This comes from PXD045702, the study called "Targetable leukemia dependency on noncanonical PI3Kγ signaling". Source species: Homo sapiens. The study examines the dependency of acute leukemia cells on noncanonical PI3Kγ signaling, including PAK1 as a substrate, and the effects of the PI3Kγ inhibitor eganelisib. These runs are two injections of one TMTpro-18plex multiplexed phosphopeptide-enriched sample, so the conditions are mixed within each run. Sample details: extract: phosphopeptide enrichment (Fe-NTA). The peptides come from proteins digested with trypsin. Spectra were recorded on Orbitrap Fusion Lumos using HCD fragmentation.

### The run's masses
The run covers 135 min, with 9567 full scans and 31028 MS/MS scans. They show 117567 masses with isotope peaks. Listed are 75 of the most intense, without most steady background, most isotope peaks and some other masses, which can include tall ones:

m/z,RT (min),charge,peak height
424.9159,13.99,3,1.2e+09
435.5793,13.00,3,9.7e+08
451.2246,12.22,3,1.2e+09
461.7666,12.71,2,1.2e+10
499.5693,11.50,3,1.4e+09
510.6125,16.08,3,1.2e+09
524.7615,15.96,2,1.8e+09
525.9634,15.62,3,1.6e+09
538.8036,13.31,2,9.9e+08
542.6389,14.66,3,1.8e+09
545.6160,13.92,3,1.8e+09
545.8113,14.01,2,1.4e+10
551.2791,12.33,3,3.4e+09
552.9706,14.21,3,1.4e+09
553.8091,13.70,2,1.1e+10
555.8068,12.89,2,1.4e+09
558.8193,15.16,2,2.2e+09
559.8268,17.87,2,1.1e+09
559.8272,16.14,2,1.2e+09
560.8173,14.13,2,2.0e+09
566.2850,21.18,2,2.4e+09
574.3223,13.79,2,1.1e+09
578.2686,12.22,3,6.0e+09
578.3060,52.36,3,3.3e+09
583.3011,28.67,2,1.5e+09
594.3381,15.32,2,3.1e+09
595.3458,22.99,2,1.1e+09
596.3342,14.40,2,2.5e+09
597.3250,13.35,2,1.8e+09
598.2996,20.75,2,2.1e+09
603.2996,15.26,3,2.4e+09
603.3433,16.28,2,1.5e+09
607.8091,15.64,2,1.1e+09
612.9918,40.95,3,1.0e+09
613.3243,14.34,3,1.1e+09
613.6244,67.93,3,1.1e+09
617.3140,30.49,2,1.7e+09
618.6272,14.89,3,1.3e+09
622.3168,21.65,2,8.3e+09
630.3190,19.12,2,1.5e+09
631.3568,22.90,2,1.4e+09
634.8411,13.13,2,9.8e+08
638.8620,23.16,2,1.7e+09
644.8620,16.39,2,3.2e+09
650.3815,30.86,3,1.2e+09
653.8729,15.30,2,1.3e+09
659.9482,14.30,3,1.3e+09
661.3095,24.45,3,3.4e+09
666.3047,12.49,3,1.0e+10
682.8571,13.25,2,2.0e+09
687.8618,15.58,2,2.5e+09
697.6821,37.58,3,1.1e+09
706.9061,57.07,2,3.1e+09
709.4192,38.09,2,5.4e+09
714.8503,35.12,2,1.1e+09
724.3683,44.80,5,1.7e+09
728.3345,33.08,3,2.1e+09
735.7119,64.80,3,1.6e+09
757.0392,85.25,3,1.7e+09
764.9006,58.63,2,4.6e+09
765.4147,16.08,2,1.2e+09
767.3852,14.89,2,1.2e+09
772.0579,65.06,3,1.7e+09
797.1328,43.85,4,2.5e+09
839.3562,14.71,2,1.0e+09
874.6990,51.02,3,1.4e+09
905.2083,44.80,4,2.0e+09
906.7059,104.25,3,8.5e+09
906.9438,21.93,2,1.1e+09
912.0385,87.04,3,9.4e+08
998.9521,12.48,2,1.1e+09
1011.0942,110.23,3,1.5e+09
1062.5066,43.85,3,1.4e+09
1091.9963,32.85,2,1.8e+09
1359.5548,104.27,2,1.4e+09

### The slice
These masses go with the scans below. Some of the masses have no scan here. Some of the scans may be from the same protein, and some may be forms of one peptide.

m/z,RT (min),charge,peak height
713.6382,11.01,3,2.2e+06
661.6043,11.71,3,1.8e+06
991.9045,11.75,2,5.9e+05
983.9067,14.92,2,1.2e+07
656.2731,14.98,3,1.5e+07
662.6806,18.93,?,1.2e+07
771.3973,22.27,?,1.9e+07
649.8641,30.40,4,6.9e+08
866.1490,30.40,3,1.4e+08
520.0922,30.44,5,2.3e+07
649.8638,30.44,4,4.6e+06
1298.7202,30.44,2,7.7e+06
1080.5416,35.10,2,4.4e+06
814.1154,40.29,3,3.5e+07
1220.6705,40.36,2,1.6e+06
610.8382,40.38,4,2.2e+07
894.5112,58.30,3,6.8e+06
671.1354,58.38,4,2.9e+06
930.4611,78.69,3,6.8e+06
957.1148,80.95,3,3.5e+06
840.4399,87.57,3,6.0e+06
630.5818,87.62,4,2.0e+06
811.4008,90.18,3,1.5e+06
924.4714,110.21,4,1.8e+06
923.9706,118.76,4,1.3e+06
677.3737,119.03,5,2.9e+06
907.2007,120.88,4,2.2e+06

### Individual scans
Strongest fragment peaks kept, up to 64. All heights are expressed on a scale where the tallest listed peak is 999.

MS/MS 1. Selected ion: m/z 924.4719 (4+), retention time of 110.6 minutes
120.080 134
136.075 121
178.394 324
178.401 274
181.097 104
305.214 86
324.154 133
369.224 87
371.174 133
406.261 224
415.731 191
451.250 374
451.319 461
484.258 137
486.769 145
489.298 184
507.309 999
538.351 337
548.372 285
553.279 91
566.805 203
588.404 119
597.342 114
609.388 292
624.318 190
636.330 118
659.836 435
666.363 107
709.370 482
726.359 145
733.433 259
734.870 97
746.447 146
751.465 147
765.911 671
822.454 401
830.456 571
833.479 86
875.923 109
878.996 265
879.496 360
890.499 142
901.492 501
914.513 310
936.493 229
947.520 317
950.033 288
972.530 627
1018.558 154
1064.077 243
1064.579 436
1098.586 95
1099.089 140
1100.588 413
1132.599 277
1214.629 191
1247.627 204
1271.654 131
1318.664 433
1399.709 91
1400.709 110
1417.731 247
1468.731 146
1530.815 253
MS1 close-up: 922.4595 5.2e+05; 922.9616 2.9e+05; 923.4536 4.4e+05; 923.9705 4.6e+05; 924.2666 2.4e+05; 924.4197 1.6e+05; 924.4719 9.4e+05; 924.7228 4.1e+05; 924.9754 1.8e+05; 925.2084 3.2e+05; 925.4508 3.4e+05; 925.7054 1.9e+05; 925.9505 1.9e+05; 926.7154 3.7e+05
Assigned peaks: 451.319 y1 +K[TMTpro], 538.351 y2 +S, 609.388 y3 +A, 746.447 y4 +H, 833.479 y5 +S, 890.499 y6 +G, 947.520 y7 +G, 1018.558 y8 +A, 1132.599 y9 +N, 566.805 y9^2+, 1247.627 y10 +D, 624.318 y10^2+, 1318.664 y11 +A, 659.836 y11^2+, 1417.731 y12 +V, 709.370 y12^2+, 1530.815 y13 +L, 765.911 y13^2+, 822.454 y14^2+ +I, 878.996 y15^2+ +L, 914.513 y16^2+ +A, 950.033 y17^2+ +A, 1064.077 y19^2+ +PM, 406.261 b1 +[TMTpro]-T, 507.309 b2 +T, 830.456 b5 +PPE, 901.492 b6 +A, 972.530 b7 +A, 1100.588 b8 +Q, 1214.629 b9 +N, 1271.654 b10 +G, 1399.709 b11 +Q, 1400.709 y12-NH3, 1098.586 y20-H3PO4^2+, 489.298 b2-H2O, 1468.731 b12-H3PO4, 324.154 internal PPE, 371.174 internal PMAA, 484.258 internal PMAAL, 597.342 internal PMAALI, 305.214 tag ion, 879.496 y15^2+ M+1, 1064.579 y19^2+ M+1, 1099.089 y20-H3PO4^2+ M+1
Candidate: [TMTpro]-TTPPEAAQNGQS[Phospho]PMAALILVADNAGGSHASK[TMTpro] with an M+2 precursor, 0.99
Source protein: Interferon regulatory factor 2-binding protein 2 (IRF2BP2, Q7Z5L9)

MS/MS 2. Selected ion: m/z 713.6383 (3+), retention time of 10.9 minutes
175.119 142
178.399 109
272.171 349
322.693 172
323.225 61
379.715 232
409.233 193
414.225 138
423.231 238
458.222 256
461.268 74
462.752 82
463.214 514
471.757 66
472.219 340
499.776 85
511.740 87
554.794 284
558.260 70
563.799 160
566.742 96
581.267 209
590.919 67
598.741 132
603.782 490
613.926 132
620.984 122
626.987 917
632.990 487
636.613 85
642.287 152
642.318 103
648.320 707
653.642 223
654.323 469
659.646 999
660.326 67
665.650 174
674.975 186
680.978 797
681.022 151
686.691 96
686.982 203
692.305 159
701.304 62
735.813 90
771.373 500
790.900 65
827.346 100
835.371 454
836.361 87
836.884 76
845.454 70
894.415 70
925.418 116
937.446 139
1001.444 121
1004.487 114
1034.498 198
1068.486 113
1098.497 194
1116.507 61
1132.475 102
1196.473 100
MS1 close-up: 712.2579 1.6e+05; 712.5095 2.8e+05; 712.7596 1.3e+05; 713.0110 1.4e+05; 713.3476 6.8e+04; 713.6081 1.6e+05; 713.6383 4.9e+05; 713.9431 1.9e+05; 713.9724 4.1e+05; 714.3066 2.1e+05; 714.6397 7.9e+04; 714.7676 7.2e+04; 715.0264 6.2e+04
Assigned peaks: 175.119 y1 +R, 835.371 y7, 1196.473 y10 +PPS[Phospho], 598.741 y10^2+, 472.219 b5^2+, 771.373 y7-CH4SO, 1001.444 y9-H3PO4, 1098.497 y10-H3PO4, 1132.475 y10-CH4SO, 566.742 y10-CH4SO^2+, 322.693 b3-H3PO4^2+, 379.715 b4-H3PO4^2+, 845.454 b5-H3PO4, 925.418 b5-H2O, 423.231 b5-H3PO4^2+, 463.214 b5-H2O^2+, 471.757 b6-H3PO4^2+, 511.740 b6-H2O^2+, 603.782 b8-H3PO4^2+, 735.813 b10-H2O^2+, 680.978 parent-H3PO4^3+, 692.305 parent-CH4SO^3+
Candidate: [TMTpro]-RNS[Phospho]NSPPS[Phospho]PSSM[Oxidation]NQR, 0.98
Source protein: Interferon regulatory factor 2-binding protein 2 (IRF2BP2, Q7Z5L9)

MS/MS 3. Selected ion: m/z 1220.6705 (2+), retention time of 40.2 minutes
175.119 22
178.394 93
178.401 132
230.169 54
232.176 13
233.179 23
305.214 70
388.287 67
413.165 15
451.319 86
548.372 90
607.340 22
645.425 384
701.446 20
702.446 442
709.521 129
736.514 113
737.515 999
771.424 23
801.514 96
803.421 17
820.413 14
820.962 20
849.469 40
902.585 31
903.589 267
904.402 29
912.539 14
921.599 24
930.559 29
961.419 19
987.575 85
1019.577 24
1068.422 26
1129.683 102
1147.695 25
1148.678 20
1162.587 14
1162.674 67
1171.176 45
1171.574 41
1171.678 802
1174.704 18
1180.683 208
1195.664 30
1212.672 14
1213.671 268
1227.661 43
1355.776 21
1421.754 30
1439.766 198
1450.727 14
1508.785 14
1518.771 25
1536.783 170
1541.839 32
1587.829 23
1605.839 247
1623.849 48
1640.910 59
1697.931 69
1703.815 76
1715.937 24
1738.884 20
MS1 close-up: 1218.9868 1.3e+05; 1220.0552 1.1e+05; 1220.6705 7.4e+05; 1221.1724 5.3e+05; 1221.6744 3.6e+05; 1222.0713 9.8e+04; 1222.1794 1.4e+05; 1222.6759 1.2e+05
Assigned peaks: 451.319 y1 +K[TMTpro], 548.372 y2 +P, 645.425 y3 +P, 702.446 y4 +G, 801.514 y5 +V, 930.559 y6 +E, 987.575 y7 +G, 1213.671 y9 +PE, 607.340 y9^2+, 1439.766 y11 +PE, 1703.815 y13 +PS[Phospho], 737.515 b1 +[TMTpro]-K[TMTpro], 1227.661 b5, 820.413 b9^2+, 1738.884 b10 +V, 912.539 y6-H2O, 1195.664 y9-H2O, 1421.754 y11-H2O, 1508.785 y12-H3PO4, 1605.839 y13-H3PO4, 803.421 y13-H3PO4^2+, 903.589 b3-H3PO4, 1129.683 b5-H3PO4, 1355.776 b7-H3PO4, 1541.839 b9-H3PO4, 771.424 b9-H3PO4^2+, 1640.910 b10-H3PO4, 820.962 b10-H3PO4^2+, 1697.931 b11-H3PO4, 849.469 b11-H3PO4^2+, 709.521 a1, 1171.678 parent-H3PO4^2+, 413.165 internal EPEG, 305.214 tag ion
Candidate: [TMTpro]-K[TMTpro]PS[Phospho]PEPEGEVGPPK[TMTpro], 0.99
Source protein: Interferon regulatory factor 2-binding protein 2 (IRF2BP2, Q7Z5L9)

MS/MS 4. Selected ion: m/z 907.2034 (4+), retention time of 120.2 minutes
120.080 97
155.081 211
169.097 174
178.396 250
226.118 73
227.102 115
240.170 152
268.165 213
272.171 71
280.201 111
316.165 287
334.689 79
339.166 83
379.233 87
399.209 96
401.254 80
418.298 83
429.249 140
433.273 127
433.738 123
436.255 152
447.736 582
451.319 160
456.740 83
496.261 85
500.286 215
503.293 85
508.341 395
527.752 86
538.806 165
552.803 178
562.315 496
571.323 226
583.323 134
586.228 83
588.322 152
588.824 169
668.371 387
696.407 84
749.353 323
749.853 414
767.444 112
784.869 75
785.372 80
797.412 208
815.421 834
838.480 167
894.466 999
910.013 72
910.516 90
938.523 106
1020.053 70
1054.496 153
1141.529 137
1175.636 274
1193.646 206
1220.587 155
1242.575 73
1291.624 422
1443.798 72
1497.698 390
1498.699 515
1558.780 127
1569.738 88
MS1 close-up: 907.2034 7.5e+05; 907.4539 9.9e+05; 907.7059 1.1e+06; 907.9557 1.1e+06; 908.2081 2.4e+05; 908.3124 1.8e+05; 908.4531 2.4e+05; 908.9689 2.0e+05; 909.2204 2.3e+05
Assigned peaks: 451.319 y1 +K[TMTpro], 508.341 y2 +G, 668.371 y3 +C[Carbamidomethyl], 334.689 y3^2+, 797.412 y4 +E, 399.209 y4^2+, 894.466 y5 +P, 447.736 y5^2+, 1054.496 y6 +C[Carbamidomethyl], 527.752 y6^2+, 1141.529 y7 +S, 1242.575 y8 +T, 1497.698 y11 +PGT, 749.353 y11^2+, 784.869 y12^2+ +A, 433.273 b1 +[TMTpro]-Q, 562.315 b2 +E, 1220.587 b8, 1291.624 b9 +A, 1558.780 b12 +PGL, 815.421 b5-H3PO4, 1193.646 b9-H3PO4, 155.081 internal PG, 169.097 internal AP, 226.118 internal APG, 227.102 internal EP, 268.165 internal PGL, 316.165 internal PAF, 379.233 internal PPLA, 429.249 internal LPAF, 436.255 internal PLAPG, 500.286 internal PAFLA, 571.323 internal PAFLAA, 583.323 internal PGLPAF, 120.080 immonium F, 749.853 y11^2+ M+1, 785.372 y12^2+ M+1, 1498.699 y11 M+1
Candidate: [TMTpro]-QEPSS[Phospho]PPLAPGLPAFLAAPGTTSC[Carbamidomethyl]PEC[Carbamidomethyl]GK[TMTpro], 0.70; else [TMTpro]-QEPS[Phospho]SPPLAPGLPAFLAAPGTTSC[Carbamidomethyl]PEC[Carbamidomethyl]GK[TMTpro], 0.30
Source protein: Zinc finger protein 444 (ZNF444, Q8N0Y2)

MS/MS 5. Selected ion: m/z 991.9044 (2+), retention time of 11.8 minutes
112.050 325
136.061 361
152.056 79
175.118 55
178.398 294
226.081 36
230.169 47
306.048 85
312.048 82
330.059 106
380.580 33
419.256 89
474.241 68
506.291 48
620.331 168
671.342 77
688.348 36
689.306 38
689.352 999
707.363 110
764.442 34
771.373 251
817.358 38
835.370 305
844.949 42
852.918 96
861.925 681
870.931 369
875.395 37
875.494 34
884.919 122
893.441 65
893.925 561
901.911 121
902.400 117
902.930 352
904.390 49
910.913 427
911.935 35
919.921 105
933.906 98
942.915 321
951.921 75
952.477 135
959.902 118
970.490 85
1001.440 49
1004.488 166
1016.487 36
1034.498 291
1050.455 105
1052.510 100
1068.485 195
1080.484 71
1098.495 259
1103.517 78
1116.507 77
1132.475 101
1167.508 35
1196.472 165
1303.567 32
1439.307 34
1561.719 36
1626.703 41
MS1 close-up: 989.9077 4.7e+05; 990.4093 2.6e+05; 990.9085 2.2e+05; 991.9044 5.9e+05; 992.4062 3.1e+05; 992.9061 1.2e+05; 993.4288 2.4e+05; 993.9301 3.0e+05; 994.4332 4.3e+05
Against scan 2, the neutral mass is about 156.10 Da lighter. The peaks in common include scan 2's y1, y7 and y10.
Assigned peaks: 175.118 y1 +R, 835.370 y7, 1196.472 y10 +PPS[Phospho], 419.256 b1 +[TMTpro]-N, 506.291 b2 +S, 620.331 b3 +N, 771.373 y7-CH4SO, 817.358 y7-H2O, 904.390 y8-H3PO4, 1001.440 y9-H3PO4, 1098.495 y10-H3PO4, 1132.475 y10-CH4SO, 689.352 b4-H3PO4, 1050.455 b7-H3PO4, 942.915 parent-H3PO4^2+, 959.902 parent-CH4SO^2+
Candidate: [TMTpro]-NSNS[Phospho]PPS[Phospho]PSSM[Oxidation]NQR, 0.90
Source protein: Interferon regulatory factor 2-binding protein 2 (IRF2BP2, Q7Z5L9)

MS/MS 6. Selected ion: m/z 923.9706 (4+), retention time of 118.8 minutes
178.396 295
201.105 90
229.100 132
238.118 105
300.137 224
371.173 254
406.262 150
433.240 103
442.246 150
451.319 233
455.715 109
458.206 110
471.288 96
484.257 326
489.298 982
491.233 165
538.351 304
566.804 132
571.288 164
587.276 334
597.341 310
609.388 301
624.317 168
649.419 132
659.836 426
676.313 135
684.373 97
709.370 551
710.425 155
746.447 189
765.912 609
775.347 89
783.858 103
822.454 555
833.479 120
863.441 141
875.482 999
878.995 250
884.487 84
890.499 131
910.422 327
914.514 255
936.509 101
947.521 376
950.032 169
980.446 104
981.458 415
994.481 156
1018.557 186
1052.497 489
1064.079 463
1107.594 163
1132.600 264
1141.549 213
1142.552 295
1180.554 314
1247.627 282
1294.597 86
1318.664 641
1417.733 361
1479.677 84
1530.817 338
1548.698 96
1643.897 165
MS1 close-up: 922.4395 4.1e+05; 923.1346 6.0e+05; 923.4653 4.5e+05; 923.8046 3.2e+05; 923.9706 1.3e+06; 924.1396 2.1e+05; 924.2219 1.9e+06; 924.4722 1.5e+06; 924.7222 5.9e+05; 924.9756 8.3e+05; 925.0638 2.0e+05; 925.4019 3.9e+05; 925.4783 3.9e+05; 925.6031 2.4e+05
Assigned peaks: 451.319 y1 +K[TMTpro], 538.351 y2 +S, 609.388 y3 +A, 746.447 y4 +H, 833.479 y5 +S, 890.499 y6 +G, 947.521 y7 +G, 1018.557 y8 +A, 1132.600 y9 +N, 566.804 y9^2+, 1247.627 y10 +D, 624.317 y10^2+, 1318.664 y11 +A, 659.836 y11^2+, 1417.733 y12 +V, 709.370 y12^2+, 1530.817 y13 +L, 765.912 y13^2+, 1643.897 y14 +I, 822.454 y14^2+, 878.995 y15^2+ +L, 914.514 y16^2+ +A, 950.032 y17^2+ +A, 1064.079 y19^2+ +PM, 1107.594 y20^2+ +S, 406.262 b1 +[TMTpro]-T, 587.276 b2 +T[Phospho], 910.422 b5 +PPE, 981.458 b6 +A, 1052.497 b7 +A, 1180.554 b8 +Q, 1294.597 b9 +N, 1479.677 b11 +GQ, 489.298 b2-H3PO4, 1548.698 b12-H2O, 201.105 internal PM-CO, 229.100 internal PM, 300.137 internal PMA, 371.173 internal PMAA, 484.257 internal PMAAL, 597.341 internal PMAALI
Candidate: [TMTpro]-TT[Phospho]PPEAAQNGQSPMAALILVADNAGGSHASK[TMTpro], 0.95
Source protein: Interferon regulatory factor 2-binding protein 2 (IRF2BP2, Q7Z5L9)

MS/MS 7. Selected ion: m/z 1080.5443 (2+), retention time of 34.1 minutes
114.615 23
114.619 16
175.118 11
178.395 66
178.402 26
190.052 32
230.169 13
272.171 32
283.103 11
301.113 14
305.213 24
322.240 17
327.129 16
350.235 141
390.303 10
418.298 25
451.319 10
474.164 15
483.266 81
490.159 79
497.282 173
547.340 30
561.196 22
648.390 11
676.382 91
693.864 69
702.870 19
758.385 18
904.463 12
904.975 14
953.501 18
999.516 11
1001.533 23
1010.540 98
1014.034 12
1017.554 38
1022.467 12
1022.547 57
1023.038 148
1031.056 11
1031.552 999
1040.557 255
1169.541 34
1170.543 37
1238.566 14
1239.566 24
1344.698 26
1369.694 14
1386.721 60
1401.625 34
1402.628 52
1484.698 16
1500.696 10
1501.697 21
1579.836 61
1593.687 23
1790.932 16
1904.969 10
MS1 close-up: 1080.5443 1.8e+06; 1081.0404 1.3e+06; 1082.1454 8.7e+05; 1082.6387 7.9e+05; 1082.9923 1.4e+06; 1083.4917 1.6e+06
Assigned peaks: 175.118 y1 +R, 272.171 y2 +P, 483.266 y4 +PN, 1484.698 y12, 418.298 b1 +[TMTpro]-L, 547.340 b2 +E, 676.382 b3 +E, 1386.721 y12-H3PO4, 693.864 y12-H3PO4^2+, 758.385 y13-H3PO4^2+, 1579.836 b11-H3PO4, 1790.932 b13-H3PO4, 390.303 a1, 648.390 a3, 1031.552 parent-H3PO4^2+, 305.213 tag ion
Candidate: [TMTpro]-LEEPPELNRQS[Phospho]PNPR, 0.99
Source protein: Interferon regulatory factor 2-binding protein 2 (IRF2BP2, Q7Z5L9)

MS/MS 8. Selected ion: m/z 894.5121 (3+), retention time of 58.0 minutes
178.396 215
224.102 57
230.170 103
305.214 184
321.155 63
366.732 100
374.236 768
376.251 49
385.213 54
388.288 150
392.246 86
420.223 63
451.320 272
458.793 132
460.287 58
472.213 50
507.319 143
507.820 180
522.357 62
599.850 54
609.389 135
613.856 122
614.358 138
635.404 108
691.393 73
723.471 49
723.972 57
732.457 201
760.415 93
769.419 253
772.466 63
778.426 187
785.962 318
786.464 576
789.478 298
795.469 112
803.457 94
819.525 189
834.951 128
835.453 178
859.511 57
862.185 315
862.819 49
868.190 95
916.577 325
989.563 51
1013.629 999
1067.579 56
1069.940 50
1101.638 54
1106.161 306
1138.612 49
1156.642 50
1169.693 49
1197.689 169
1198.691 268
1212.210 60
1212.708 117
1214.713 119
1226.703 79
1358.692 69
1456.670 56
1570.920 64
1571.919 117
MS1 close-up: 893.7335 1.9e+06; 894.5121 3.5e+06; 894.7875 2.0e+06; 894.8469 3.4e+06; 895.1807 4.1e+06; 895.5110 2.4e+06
Assigned peaks: 451.320 y1 +K[TMTpro], 522.357 y2 +A, 609.389 y3 +S, 819.525 y5 +PL, 916.577 y6 +P, 458.793 y6^2+, 1013.629 y7 +P, 507.319 y7^2+, 723.471 y8^2+ +K[TMTpro], 472.213 b1 +[TMTpro]-S[Phospho], 834.951 b12^2+, 1067.579 b10-H3PO4, 1138.612 b11-H3PO4, 1570.920 b12-H3PO4, 785.962 b12-H3PO4^2+, 305.214 tag ion, 507.820 y7^2+ M+1, 723.972 y8^2+ M+1, 786.464 b12-H3PO4^2+ M+1, 835.453 b12^2+ M+1, 1571.919 b12-H3PO4 M+1
Candidate: [TMTpro]-S[Phospho]PPGAAASAAAK[TMTpro]PPPLSAK[TMTpro], 0.98
Source protein: Interferon regulatory factor 2-binding protein 2 (IRF2BP2, Q7Z5L9)

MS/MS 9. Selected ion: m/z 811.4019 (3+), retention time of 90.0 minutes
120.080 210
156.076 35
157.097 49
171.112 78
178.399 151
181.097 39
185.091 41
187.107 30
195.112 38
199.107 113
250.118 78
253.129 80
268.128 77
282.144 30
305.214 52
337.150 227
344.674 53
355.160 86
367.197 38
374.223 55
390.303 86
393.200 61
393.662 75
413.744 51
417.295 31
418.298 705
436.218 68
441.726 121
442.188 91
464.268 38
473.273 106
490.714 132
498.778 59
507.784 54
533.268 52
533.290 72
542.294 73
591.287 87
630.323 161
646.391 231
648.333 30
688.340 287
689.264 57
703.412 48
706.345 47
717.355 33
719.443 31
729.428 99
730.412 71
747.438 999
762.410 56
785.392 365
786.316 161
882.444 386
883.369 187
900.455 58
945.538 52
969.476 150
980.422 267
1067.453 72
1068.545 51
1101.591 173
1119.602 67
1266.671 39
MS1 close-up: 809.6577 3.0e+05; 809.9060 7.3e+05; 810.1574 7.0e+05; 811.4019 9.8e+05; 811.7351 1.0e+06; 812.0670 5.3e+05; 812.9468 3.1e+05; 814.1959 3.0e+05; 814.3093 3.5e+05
Assigned peaks: 156.076 y1 +H, 253.129 y2 +P, 689.264 y6, 786.316 y7 +P, 393.662 y7^2+, 883.369 y8 +P, 442.188 y8^2+, 980.422 y9 +P, 490.714 y9^2+, 1067.453 y10 +S, 418.298 b1 +[TMTpro]-I, 646.391 b3 +PM, 747.438 b4 +T, 945.538 b6 +PT, 1119.602 b8 +SS, 1266.671 b9 +F, 591.287 y6-H3PO4, 688.340 y7-H3PO4, 344.674 y7-H3PO4^2+, 785.392 y8-H3PO4, 393.200 y8-H3PO4^2+, 882.444 y9-H3PO4, 441.726 y9-H3PO4^2+, 969.476 y10-H3PO4, 1068.545 y11-H3PO4, 729.428 b4-H2O, 1101.591 b8-H2O, 390.303 a1, 719.443 a4, 157.097 internal SP-CO, 171.112 internal TP-CO, 181.097 internal TP-H2O, 185.091 internal SP, 187.107 internal VS, 195.112 internal PP, 199.107 internal TP, 282.144 internal SPP, 367.197 internal PPTA, 120.080 immonium F, 305.214 tag ion
Candidate: [TMTpro]-IPMTPTSSFVSPPPPTAS[Phospho]PH, 0.90; else [TMTpro]-IPMTPTSSFVSPPPPT[Phospho]ASPH, 0.10
Source protein: Interferon regulatory factor 2-binding protein 2 (IRF2BP2, Q7Z5L9)

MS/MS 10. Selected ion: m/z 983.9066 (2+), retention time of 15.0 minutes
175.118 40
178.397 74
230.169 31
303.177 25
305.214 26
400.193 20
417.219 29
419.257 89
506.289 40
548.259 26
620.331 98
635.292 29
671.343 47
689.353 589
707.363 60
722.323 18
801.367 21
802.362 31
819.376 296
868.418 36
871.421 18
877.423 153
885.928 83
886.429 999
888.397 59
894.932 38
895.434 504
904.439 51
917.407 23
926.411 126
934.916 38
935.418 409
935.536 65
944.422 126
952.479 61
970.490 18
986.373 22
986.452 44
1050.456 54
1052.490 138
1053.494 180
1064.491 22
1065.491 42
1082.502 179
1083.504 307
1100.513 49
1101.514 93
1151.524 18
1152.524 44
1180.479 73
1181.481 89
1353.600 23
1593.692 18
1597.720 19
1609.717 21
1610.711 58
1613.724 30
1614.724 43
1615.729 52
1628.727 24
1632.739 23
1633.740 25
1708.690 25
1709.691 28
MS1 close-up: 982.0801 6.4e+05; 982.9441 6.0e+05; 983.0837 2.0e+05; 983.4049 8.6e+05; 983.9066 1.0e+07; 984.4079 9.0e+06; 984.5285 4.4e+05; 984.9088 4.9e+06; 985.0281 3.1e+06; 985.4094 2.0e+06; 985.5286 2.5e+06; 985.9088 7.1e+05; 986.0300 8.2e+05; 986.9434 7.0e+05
Compared with scan 5, the neutral mass is about 16.00 Da lighter. Recurring here: that scan's b1, b2, b3 and y1. Shifted by that mass: that scan's y7 to 819.376, y10 to 1180.479.
Assigned peaks: 175.118 y1 +R, 303.177 y2 +Q, 417.219 y3 +N, 548.259 y4 +M, 635.292 y5 +S, 722.323 y6 +S, 819.376 y7 +P, 986.373 y8 +S[Phospho], 1180.479 y10 +PP, 419.257 b1 +[TMTpro]-N, 506.289 b2 +S, 620.331 b3 +N, 400.193 y3-NH3, 801.367 y7-H2O, 888.397 y8-H3PO4, 1082.502 y10-H3PO4, 689.353 b4-H3PO4, 1050.456 b7-H3PO4, 934.916 parent-H3PO4^2+, 305.214 tag ion, 1181.481 y10 M+1
Candidate: [TMTpro]-NSNS[Phospho]PPS[Phospho]PSSMNQR, 0.99
Source protein: Interferon regulatory factor 2-binding protein 2 (IRF2BP2, Q7Z5L9)

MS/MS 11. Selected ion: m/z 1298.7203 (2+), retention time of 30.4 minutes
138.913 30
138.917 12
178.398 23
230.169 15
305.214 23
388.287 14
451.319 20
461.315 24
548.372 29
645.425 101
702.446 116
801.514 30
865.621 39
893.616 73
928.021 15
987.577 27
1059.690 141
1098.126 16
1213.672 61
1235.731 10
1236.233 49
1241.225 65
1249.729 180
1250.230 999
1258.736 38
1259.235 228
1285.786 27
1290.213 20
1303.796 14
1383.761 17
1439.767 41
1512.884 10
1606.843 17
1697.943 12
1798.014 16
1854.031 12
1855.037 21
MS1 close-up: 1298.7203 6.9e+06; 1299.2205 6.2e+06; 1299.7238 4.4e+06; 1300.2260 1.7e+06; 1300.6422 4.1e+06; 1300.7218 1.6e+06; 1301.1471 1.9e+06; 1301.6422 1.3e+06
Against scan 3, the neutral mass is about 156.10 Da heavier. Recurring here: scan 3's y1, y2, y3, y4, y5, y7, y9 and y11. Shifted by that mass: that scan's b1 to 893.616 (b2 here), b5 to 1383.761 (b6 here).
Assigned peaks: 451.319 y1 +K[TMTpro], 548.372 y2 +P, 645.425 y3 +P, 702.446 y4 +G, 801.514 y5 +V, 987.577 y7 +GE, 1213.672 y9 +PE, 1439.767 y11 +PE, 461.315 b1 +[TMTpro]-R, 893.616 b2 +K[TMTpro], 1383.761 b6, 1059.690 b4-H3PO4, 1285.786 b6-H3PO4, 1697.943 b10-H3PO4, 1854.031 b12-H3PO4, 865.621 a2, 1249.729 parent-H3PO4^2+, 1290.213 parent-NH3^2+, 305.214 tag ion, 1855.037 b12-H3PO4 M+1
Candidate: [TMTpro]-RK[TMTpro]PS[Phospho]PEPEGEVGPPK[TMTpro], 0.99
Source protein: Interferon regulatory factor 2-binding protein 2 (IRF2BP2, Q7Z5L9)

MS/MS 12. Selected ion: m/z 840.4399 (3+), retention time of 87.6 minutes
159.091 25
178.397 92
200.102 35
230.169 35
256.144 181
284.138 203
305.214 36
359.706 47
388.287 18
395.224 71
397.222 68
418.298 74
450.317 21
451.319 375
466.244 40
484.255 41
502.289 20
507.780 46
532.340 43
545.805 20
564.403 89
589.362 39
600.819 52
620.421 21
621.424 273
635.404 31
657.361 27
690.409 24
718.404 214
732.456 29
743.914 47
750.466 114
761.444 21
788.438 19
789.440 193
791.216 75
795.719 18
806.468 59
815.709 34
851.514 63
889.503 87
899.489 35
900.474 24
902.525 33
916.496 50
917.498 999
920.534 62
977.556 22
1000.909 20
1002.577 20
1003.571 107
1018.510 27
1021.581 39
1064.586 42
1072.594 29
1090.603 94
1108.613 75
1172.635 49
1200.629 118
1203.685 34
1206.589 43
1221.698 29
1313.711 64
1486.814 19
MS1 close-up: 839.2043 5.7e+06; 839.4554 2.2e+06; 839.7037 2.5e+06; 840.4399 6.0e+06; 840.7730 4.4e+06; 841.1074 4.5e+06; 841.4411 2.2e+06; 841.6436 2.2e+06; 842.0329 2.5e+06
Assigned peaks: 451.319 y1 +K[TMTpro], 564.403 y2 +L, 621.424 y3 +G, 750.466 y4 +E, 851.514 y5 +T, 1018.510 y6 +S[Phospho], 1206.589 y8 +ST, 418.298 b1 +[TMTpro]-I, 532.340 b2 +N, 589.362 b3 +G, 718.404 b4 +E, 789.440 b5 +A, 917.498 b6 +Q, 1200.629 b8 +PW, 1313.711 b9 +L, 732.456 y4-H2O, 920.534 y6-H3PO4, 1021.581 y7-H3PO4, 1108.613 y8-H3PO4, 1221.698 y9-H3PO4, 899.489 b6-H2O, 900.474 b6-NH3, 690.409 a4, 761.444 a5, 889.503 a6, 1172.635 a8, 200.102 internal AQ, 256.144 internal PW-CO, 284.138 internal PW, 397.222 internal PWL, 484.255 internal PWLS, 159.091 immonium W, 305.214 tag ion
Candidate: [TMTpro]-INGEAQPWLSTS[Phospho]TEGLK[TMTpro], 0.95
Source protein: Interferon regulatory factor 2-binding protein 2 (IRF2BP2, Q7Z5L9)

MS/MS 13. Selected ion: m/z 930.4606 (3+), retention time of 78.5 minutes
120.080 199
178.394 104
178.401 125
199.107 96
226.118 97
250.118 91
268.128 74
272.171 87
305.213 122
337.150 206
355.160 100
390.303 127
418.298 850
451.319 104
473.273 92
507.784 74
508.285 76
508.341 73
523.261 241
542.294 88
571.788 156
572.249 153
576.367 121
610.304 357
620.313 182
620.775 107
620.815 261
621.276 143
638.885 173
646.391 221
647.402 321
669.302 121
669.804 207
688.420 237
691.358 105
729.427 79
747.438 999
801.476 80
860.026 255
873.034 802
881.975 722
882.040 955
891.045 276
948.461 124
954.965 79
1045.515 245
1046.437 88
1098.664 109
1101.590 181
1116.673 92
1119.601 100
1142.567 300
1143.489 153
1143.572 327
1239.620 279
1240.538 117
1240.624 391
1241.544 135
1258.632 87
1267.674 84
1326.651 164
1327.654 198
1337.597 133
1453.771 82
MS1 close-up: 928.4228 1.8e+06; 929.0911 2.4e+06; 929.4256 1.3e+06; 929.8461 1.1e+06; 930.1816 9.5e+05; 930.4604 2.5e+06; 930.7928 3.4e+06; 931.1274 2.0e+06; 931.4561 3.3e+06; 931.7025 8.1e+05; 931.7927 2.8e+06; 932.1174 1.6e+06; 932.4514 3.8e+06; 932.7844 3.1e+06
Relative to scan 9, this peptide measures about 357.18 Da heavier. Recurring here: scan 9's b1, b3, b4 and b8. Moved by the same mass, divided by the ion's charge: that scan's y2 to 610.304 (y5 here), y6 to 1046.437 (y9 here), y7 to 1143.489 (y10 here), y7^2+ to 572.249 (y10^2+ here), y8 to 1240.538 (y11 here).
Assigned peaks: 610.304 y5, 1046.437 y9, 1143.489 y10 +P, 572.249 y10^2+, 1240.538 y11 +P, 620.775 y11^2+, 1337.597 y12 +P, 669.302 y12^2+, 418.298 b1 +[TMTpro]-I, 646.391 b3 +PM, 747.438 b4 +T, 1119.601 b8, 948.461 y9-H3PO4, 1045.515 y10-H3PO4, 523.261 y10-H3PO4^2+, 1142.567 y11-H3PO4, 571.788 y11-H3PO4^2+, 1239.620 y12-H3PO4, 620.313 y12-H3PO4^2+, 1326.651 y13-H3PO4, 729.427 b4-H2O, 1101.590 b8-H2O, 390.303 a1, 199.107 internal TP, 120.080 immonium F, 305.213 tag ion, 620.815 y12-H3PO4^2+ M+1, 621.276 y11^2+ M+1, 1143.572 y11-H3PO4 M+1, 1240.624 y12-H3PO4 M+1, 1241.544 y11 M+1, 1327.654 y13-H3PO4 M+1
Candidate: [TMTpro]-IPMTPTSSFVSPPPPTAS[Phospho]PHSNR, 0.85
Source protein: Interferon regulatory factor 2-binding protein 2 (IRF2BP2, Q7Z5L9)

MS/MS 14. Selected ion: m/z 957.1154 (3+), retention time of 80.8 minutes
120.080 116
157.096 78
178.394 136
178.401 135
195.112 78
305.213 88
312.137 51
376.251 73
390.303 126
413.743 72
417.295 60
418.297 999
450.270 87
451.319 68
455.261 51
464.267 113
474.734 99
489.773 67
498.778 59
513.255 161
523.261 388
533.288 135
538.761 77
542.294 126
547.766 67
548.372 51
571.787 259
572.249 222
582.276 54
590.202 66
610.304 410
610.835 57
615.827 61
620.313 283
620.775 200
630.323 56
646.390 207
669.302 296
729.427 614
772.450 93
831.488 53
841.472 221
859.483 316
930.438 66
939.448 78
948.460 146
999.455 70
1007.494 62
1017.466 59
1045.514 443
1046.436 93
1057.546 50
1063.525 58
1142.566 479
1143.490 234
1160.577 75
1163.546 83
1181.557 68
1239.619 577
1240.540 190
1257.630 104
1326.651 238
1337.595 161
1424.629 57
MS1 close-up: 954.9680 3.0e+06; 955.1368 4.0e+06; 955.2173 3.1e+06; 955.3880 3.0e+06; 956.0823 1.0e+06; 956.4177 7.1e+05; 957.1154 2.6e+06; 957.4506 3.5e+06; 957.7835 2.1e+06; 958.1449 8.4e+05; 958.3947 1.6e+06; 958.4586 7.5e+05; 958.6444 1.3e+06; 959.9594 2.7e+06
Relative to scan 13, the neutral mass is about 79.96 Da heavier. Shared peaks include scan 13's y5, y9, y10, y10^2+, y11, y11^2+, y12 and y12^2+.
Assigned peaks: 513.255 y4, 610.304 y5 +P, 1046.436 y9, 1143.490 y10 +P, 572.249 y10^2+, 1240.540 y11 +P, 620.775 y11^2+, 1337.595 y12 +P, 669.302 y12^2+, 1424.629 y13 +S, 418.297 b1 +[TMTpro]-I, 646.390 b3 +PM, 948.460 y9-H3PO4, 474.734 y9-H3PO4^2+, 1045.514 y10-H3PO4, 523.261 y10-H3PO4^2+, 1142.566 y11-H3PO4, 571.787 y11-H3PO4^2+, 1239.619 y12-H3PO4, 620.313 y12-H3PO4^2+, 1326.651 y13-H3PO4, 729.427 b4-H3PO4, 1007.494 b6-H2O, 1181.557 b8-H2O, 390.303 a1, 195.112 internal PP, 120.080 immonium F, 305.213 tag ion
Candidate: [TMTpro]-IPMT[Phospho]PTSSFVSPPPPTAS[Phospho]PHSNR, 0.85; else [TMTpro]-IPMT[Phospho]PTSSFVSPPPPT[Phospho]ASPHSNR, 0.05
Source protein: Interferon regulatory factor 2-binding protein 2 (IRF2BP2, Q7Z5L9)

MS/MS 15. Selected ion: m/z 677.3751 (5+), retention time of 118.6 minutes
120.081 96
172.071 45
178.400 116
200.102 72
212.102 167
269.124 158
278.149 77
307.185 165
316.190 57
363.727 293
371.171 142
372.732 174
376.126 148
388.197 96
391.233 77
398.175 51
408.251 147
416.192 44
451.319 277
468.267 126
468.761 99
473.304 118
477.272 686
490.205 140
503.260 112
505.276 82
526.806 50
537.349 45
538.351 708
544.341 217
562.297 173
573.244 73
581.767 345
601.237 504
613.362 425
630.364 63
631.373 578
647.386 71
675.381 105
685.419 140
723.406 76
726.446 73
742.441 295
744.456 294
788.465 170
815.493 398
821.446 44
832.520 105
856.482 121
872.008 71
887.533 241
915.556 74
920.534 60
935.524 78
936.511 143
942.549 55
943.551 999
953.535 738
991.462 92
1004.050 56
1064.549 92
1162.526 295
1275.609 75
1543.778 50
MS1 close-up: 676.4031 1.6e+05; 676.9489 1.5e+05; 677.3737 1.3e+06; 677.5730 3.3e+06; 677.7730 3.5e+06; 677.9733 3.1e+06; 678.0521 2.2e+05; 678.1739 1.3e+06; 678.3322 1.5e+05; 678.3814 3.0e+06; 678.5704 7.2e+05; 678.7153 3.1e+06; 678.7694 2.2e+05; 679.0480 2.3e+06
Assigned peaks: 451.319 y1 +K[TMTpro], 538.351 y2 +S, 685.419 y3 +F, 742.441 y4 +G, 856.482 y5 +N, 953.535 y6 +P, 477.272 y6^2+, 526.806 y7^2+ +V, 872.008 y14^2+, 920.534 y15^2+ +P, 473.304 b2 +[TMTpro]-PA, 544.341 b3 +A, 631.373 b4 +S, 744.456 b5 +L, 815.493 b6 +A, 943.551 b7 +Q, 1543.778 b12, 935.524 y6-H2O, 936.511 y6-NH3, 468.267 y6-H2O^2+, 468.761 y6-NH3^2+, 613.362 b4-H2O, 726.446 b5-H2O, 915.556 a7, 172.071 internal NG, 200.102 internal AQ, 212.102 internal PN, 269.124 internal PNG, 376.126 internal PPT[Phospho], 391.233 internal PPPV, 416.192 internal PNGF, 505.276 internal PPPVN, 562.297 internal PPPVNG, 601.237 internal PPT[Phospho]PQ, 120.081 immonium F
Candidate: [TMTpro]-PAASLAQPPT[Phospho]PQPPPVNGILVPNGFSK[TMTpro], 0.99
Source protein: Interferon regulatory factor 2-binding protein 2 (IRF2BP2, Q7Z5L9)

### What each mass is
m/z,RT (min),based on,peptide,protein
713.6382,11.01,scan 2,[TMTpro]-RNS[Phospho]NSPPS[Phospho]PSSM[Oxidation]NQR,IRF2BP2
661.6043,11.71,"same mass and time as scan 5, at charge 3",[TMTpro]-NSNS[Phospho]PPS[Phospho]PSSM[Oxidation]NQR,IRF2BP2
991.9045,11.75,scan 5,[TMTpro]-NSNS[Phospho]PPS[Phospho]PSSM[Oxidation]NQR,IRF2BP2
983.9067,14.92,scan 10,[TMTpro]-NSNS[Phospho]PPS[Phospho]PSSMNQR,IRF2BP2
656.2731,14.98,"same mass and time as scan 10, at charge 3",[TMTpro]-NSNS[Phospho]PPS[Phospho]PSSMNQR,IRF2BP2
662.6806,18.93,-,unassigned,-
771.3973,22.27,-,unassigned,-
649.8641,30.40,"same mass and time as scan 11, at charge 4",[TMTpro]-RK[TMTpro]PS[Phospho]PEPEGEVGPPK[TMTpro],IRF2BP2
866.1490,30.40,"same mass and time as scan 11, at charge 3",[TMTpro]-RK[TMTpro]PS[Phospho]PEPEGEVGPPK[TMTpro],IRF2BP2
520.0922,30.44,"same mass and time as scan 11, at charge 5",[TMTpro]-RK[TMTpro]PS[Phospho]PEPEGEVGPPK[TMTpro],IRF2BP2
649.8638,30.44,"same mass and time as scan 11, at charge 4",[TMTpro]-RK[TMTpro]PS[Phospho]PEPEGEVGPPK[TMTpro],IRF2BP2
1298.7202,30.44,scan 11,[TMTpro]-RK[TMTpro]PS[Phospho]PEPEGEVGPPK[TMTpro],IRF2BP2
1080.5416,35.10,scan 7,[TMTpro]-LEEPPELNRQS[Phospho]PNPR,IRF2BP2
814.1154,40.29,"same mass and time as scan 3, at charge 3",[TMTpro]-K[TMTpro]PS[Phospho]PEPEGEVGPPK[TMTpro],IRF2BP2
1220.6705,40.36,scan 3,[TMTpro]-K[TMTpro]PS[Phospho]PEPEGEVGPPK[TMTpro],IRF2BP2
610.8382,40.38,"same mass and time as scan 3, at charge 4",[TMTpro]-K[TMTpro]PS[Phospho]PEPEGEVGPPK[TMTpro],IRF2BP2
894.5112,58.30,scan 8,[TMTpro]-S[Phospho]PPGAAASAAAK[TMTpro]PPPLSAK[TMTpro],IRF2BP2
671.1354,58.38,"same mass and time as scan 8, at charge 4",[TMTpro]-S[Phospho]PPGAAASAAAK[TMTpro]PPPLSAK[TMTpro],IRF2BP2
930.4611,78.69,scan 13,[TMTpro]-IPMTPTSSFVSPPPPTAS[Phospho]PHSNR,IRF2BP2
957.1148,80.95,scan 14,[TMTpro]-IPMT[Phospho]PTSSFVSPPPPTAS[Phospho]PHSNR (site uncertain),IRF2BP2
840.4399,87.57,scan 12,[TMTpro]-INGEAQPWLSTS[Phospho]TEGLK[TMTpro],IRF2BP2
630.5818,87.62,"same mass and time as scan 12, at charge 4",[TMTpro]-INGEAQPWLSTS[Phospho]TEGLK[TMTpro],IRF2BP2
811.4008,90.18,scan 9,[TMTpro]-IPMTPTSSFVSPPPPTAS[Phospho]PH (site uncertain),IRF2BP2
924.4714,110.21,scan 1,[TMTpro]-TTPPEAAQNGQS[Phospho]PMAALILVADNAGGSHASK[TMTpro] with an M+2 precursor,IRF2BP2
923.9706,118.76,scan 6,[TMTpro]-TT[Phospho]PPEAAQNGQSPMAALILVADNAGGSHASK[TMTpro],IRF2BP2
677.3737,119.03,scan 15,[TMTpro]-PAASLAQPPT[Phospho]PQPPPVNGILVPNGFSK[TMTpro],IRF2BP2
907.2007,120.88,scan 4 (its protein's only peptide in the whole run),[TMTpro]-QEPSS[Phospho]PPLAPGLPAFLAAPGTTSC[Carbamidomethyl]PEC[Carbamidomethyl]GK[TMTpro] (site uncertain),ZNF444 (rests on one peptide)

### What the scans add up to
- Scans 1, 2, 3, 5, 6, 7, 8, 9, 10, 11, 12, 13, 14 and 15: 11 peptides of Interferon regulatory factor 2-binding protein 2 (IRF2BP2, Q7Z5L9). These scans cover residues 71-89, 138-179, 357-442 and 453-467 of its 587 residues.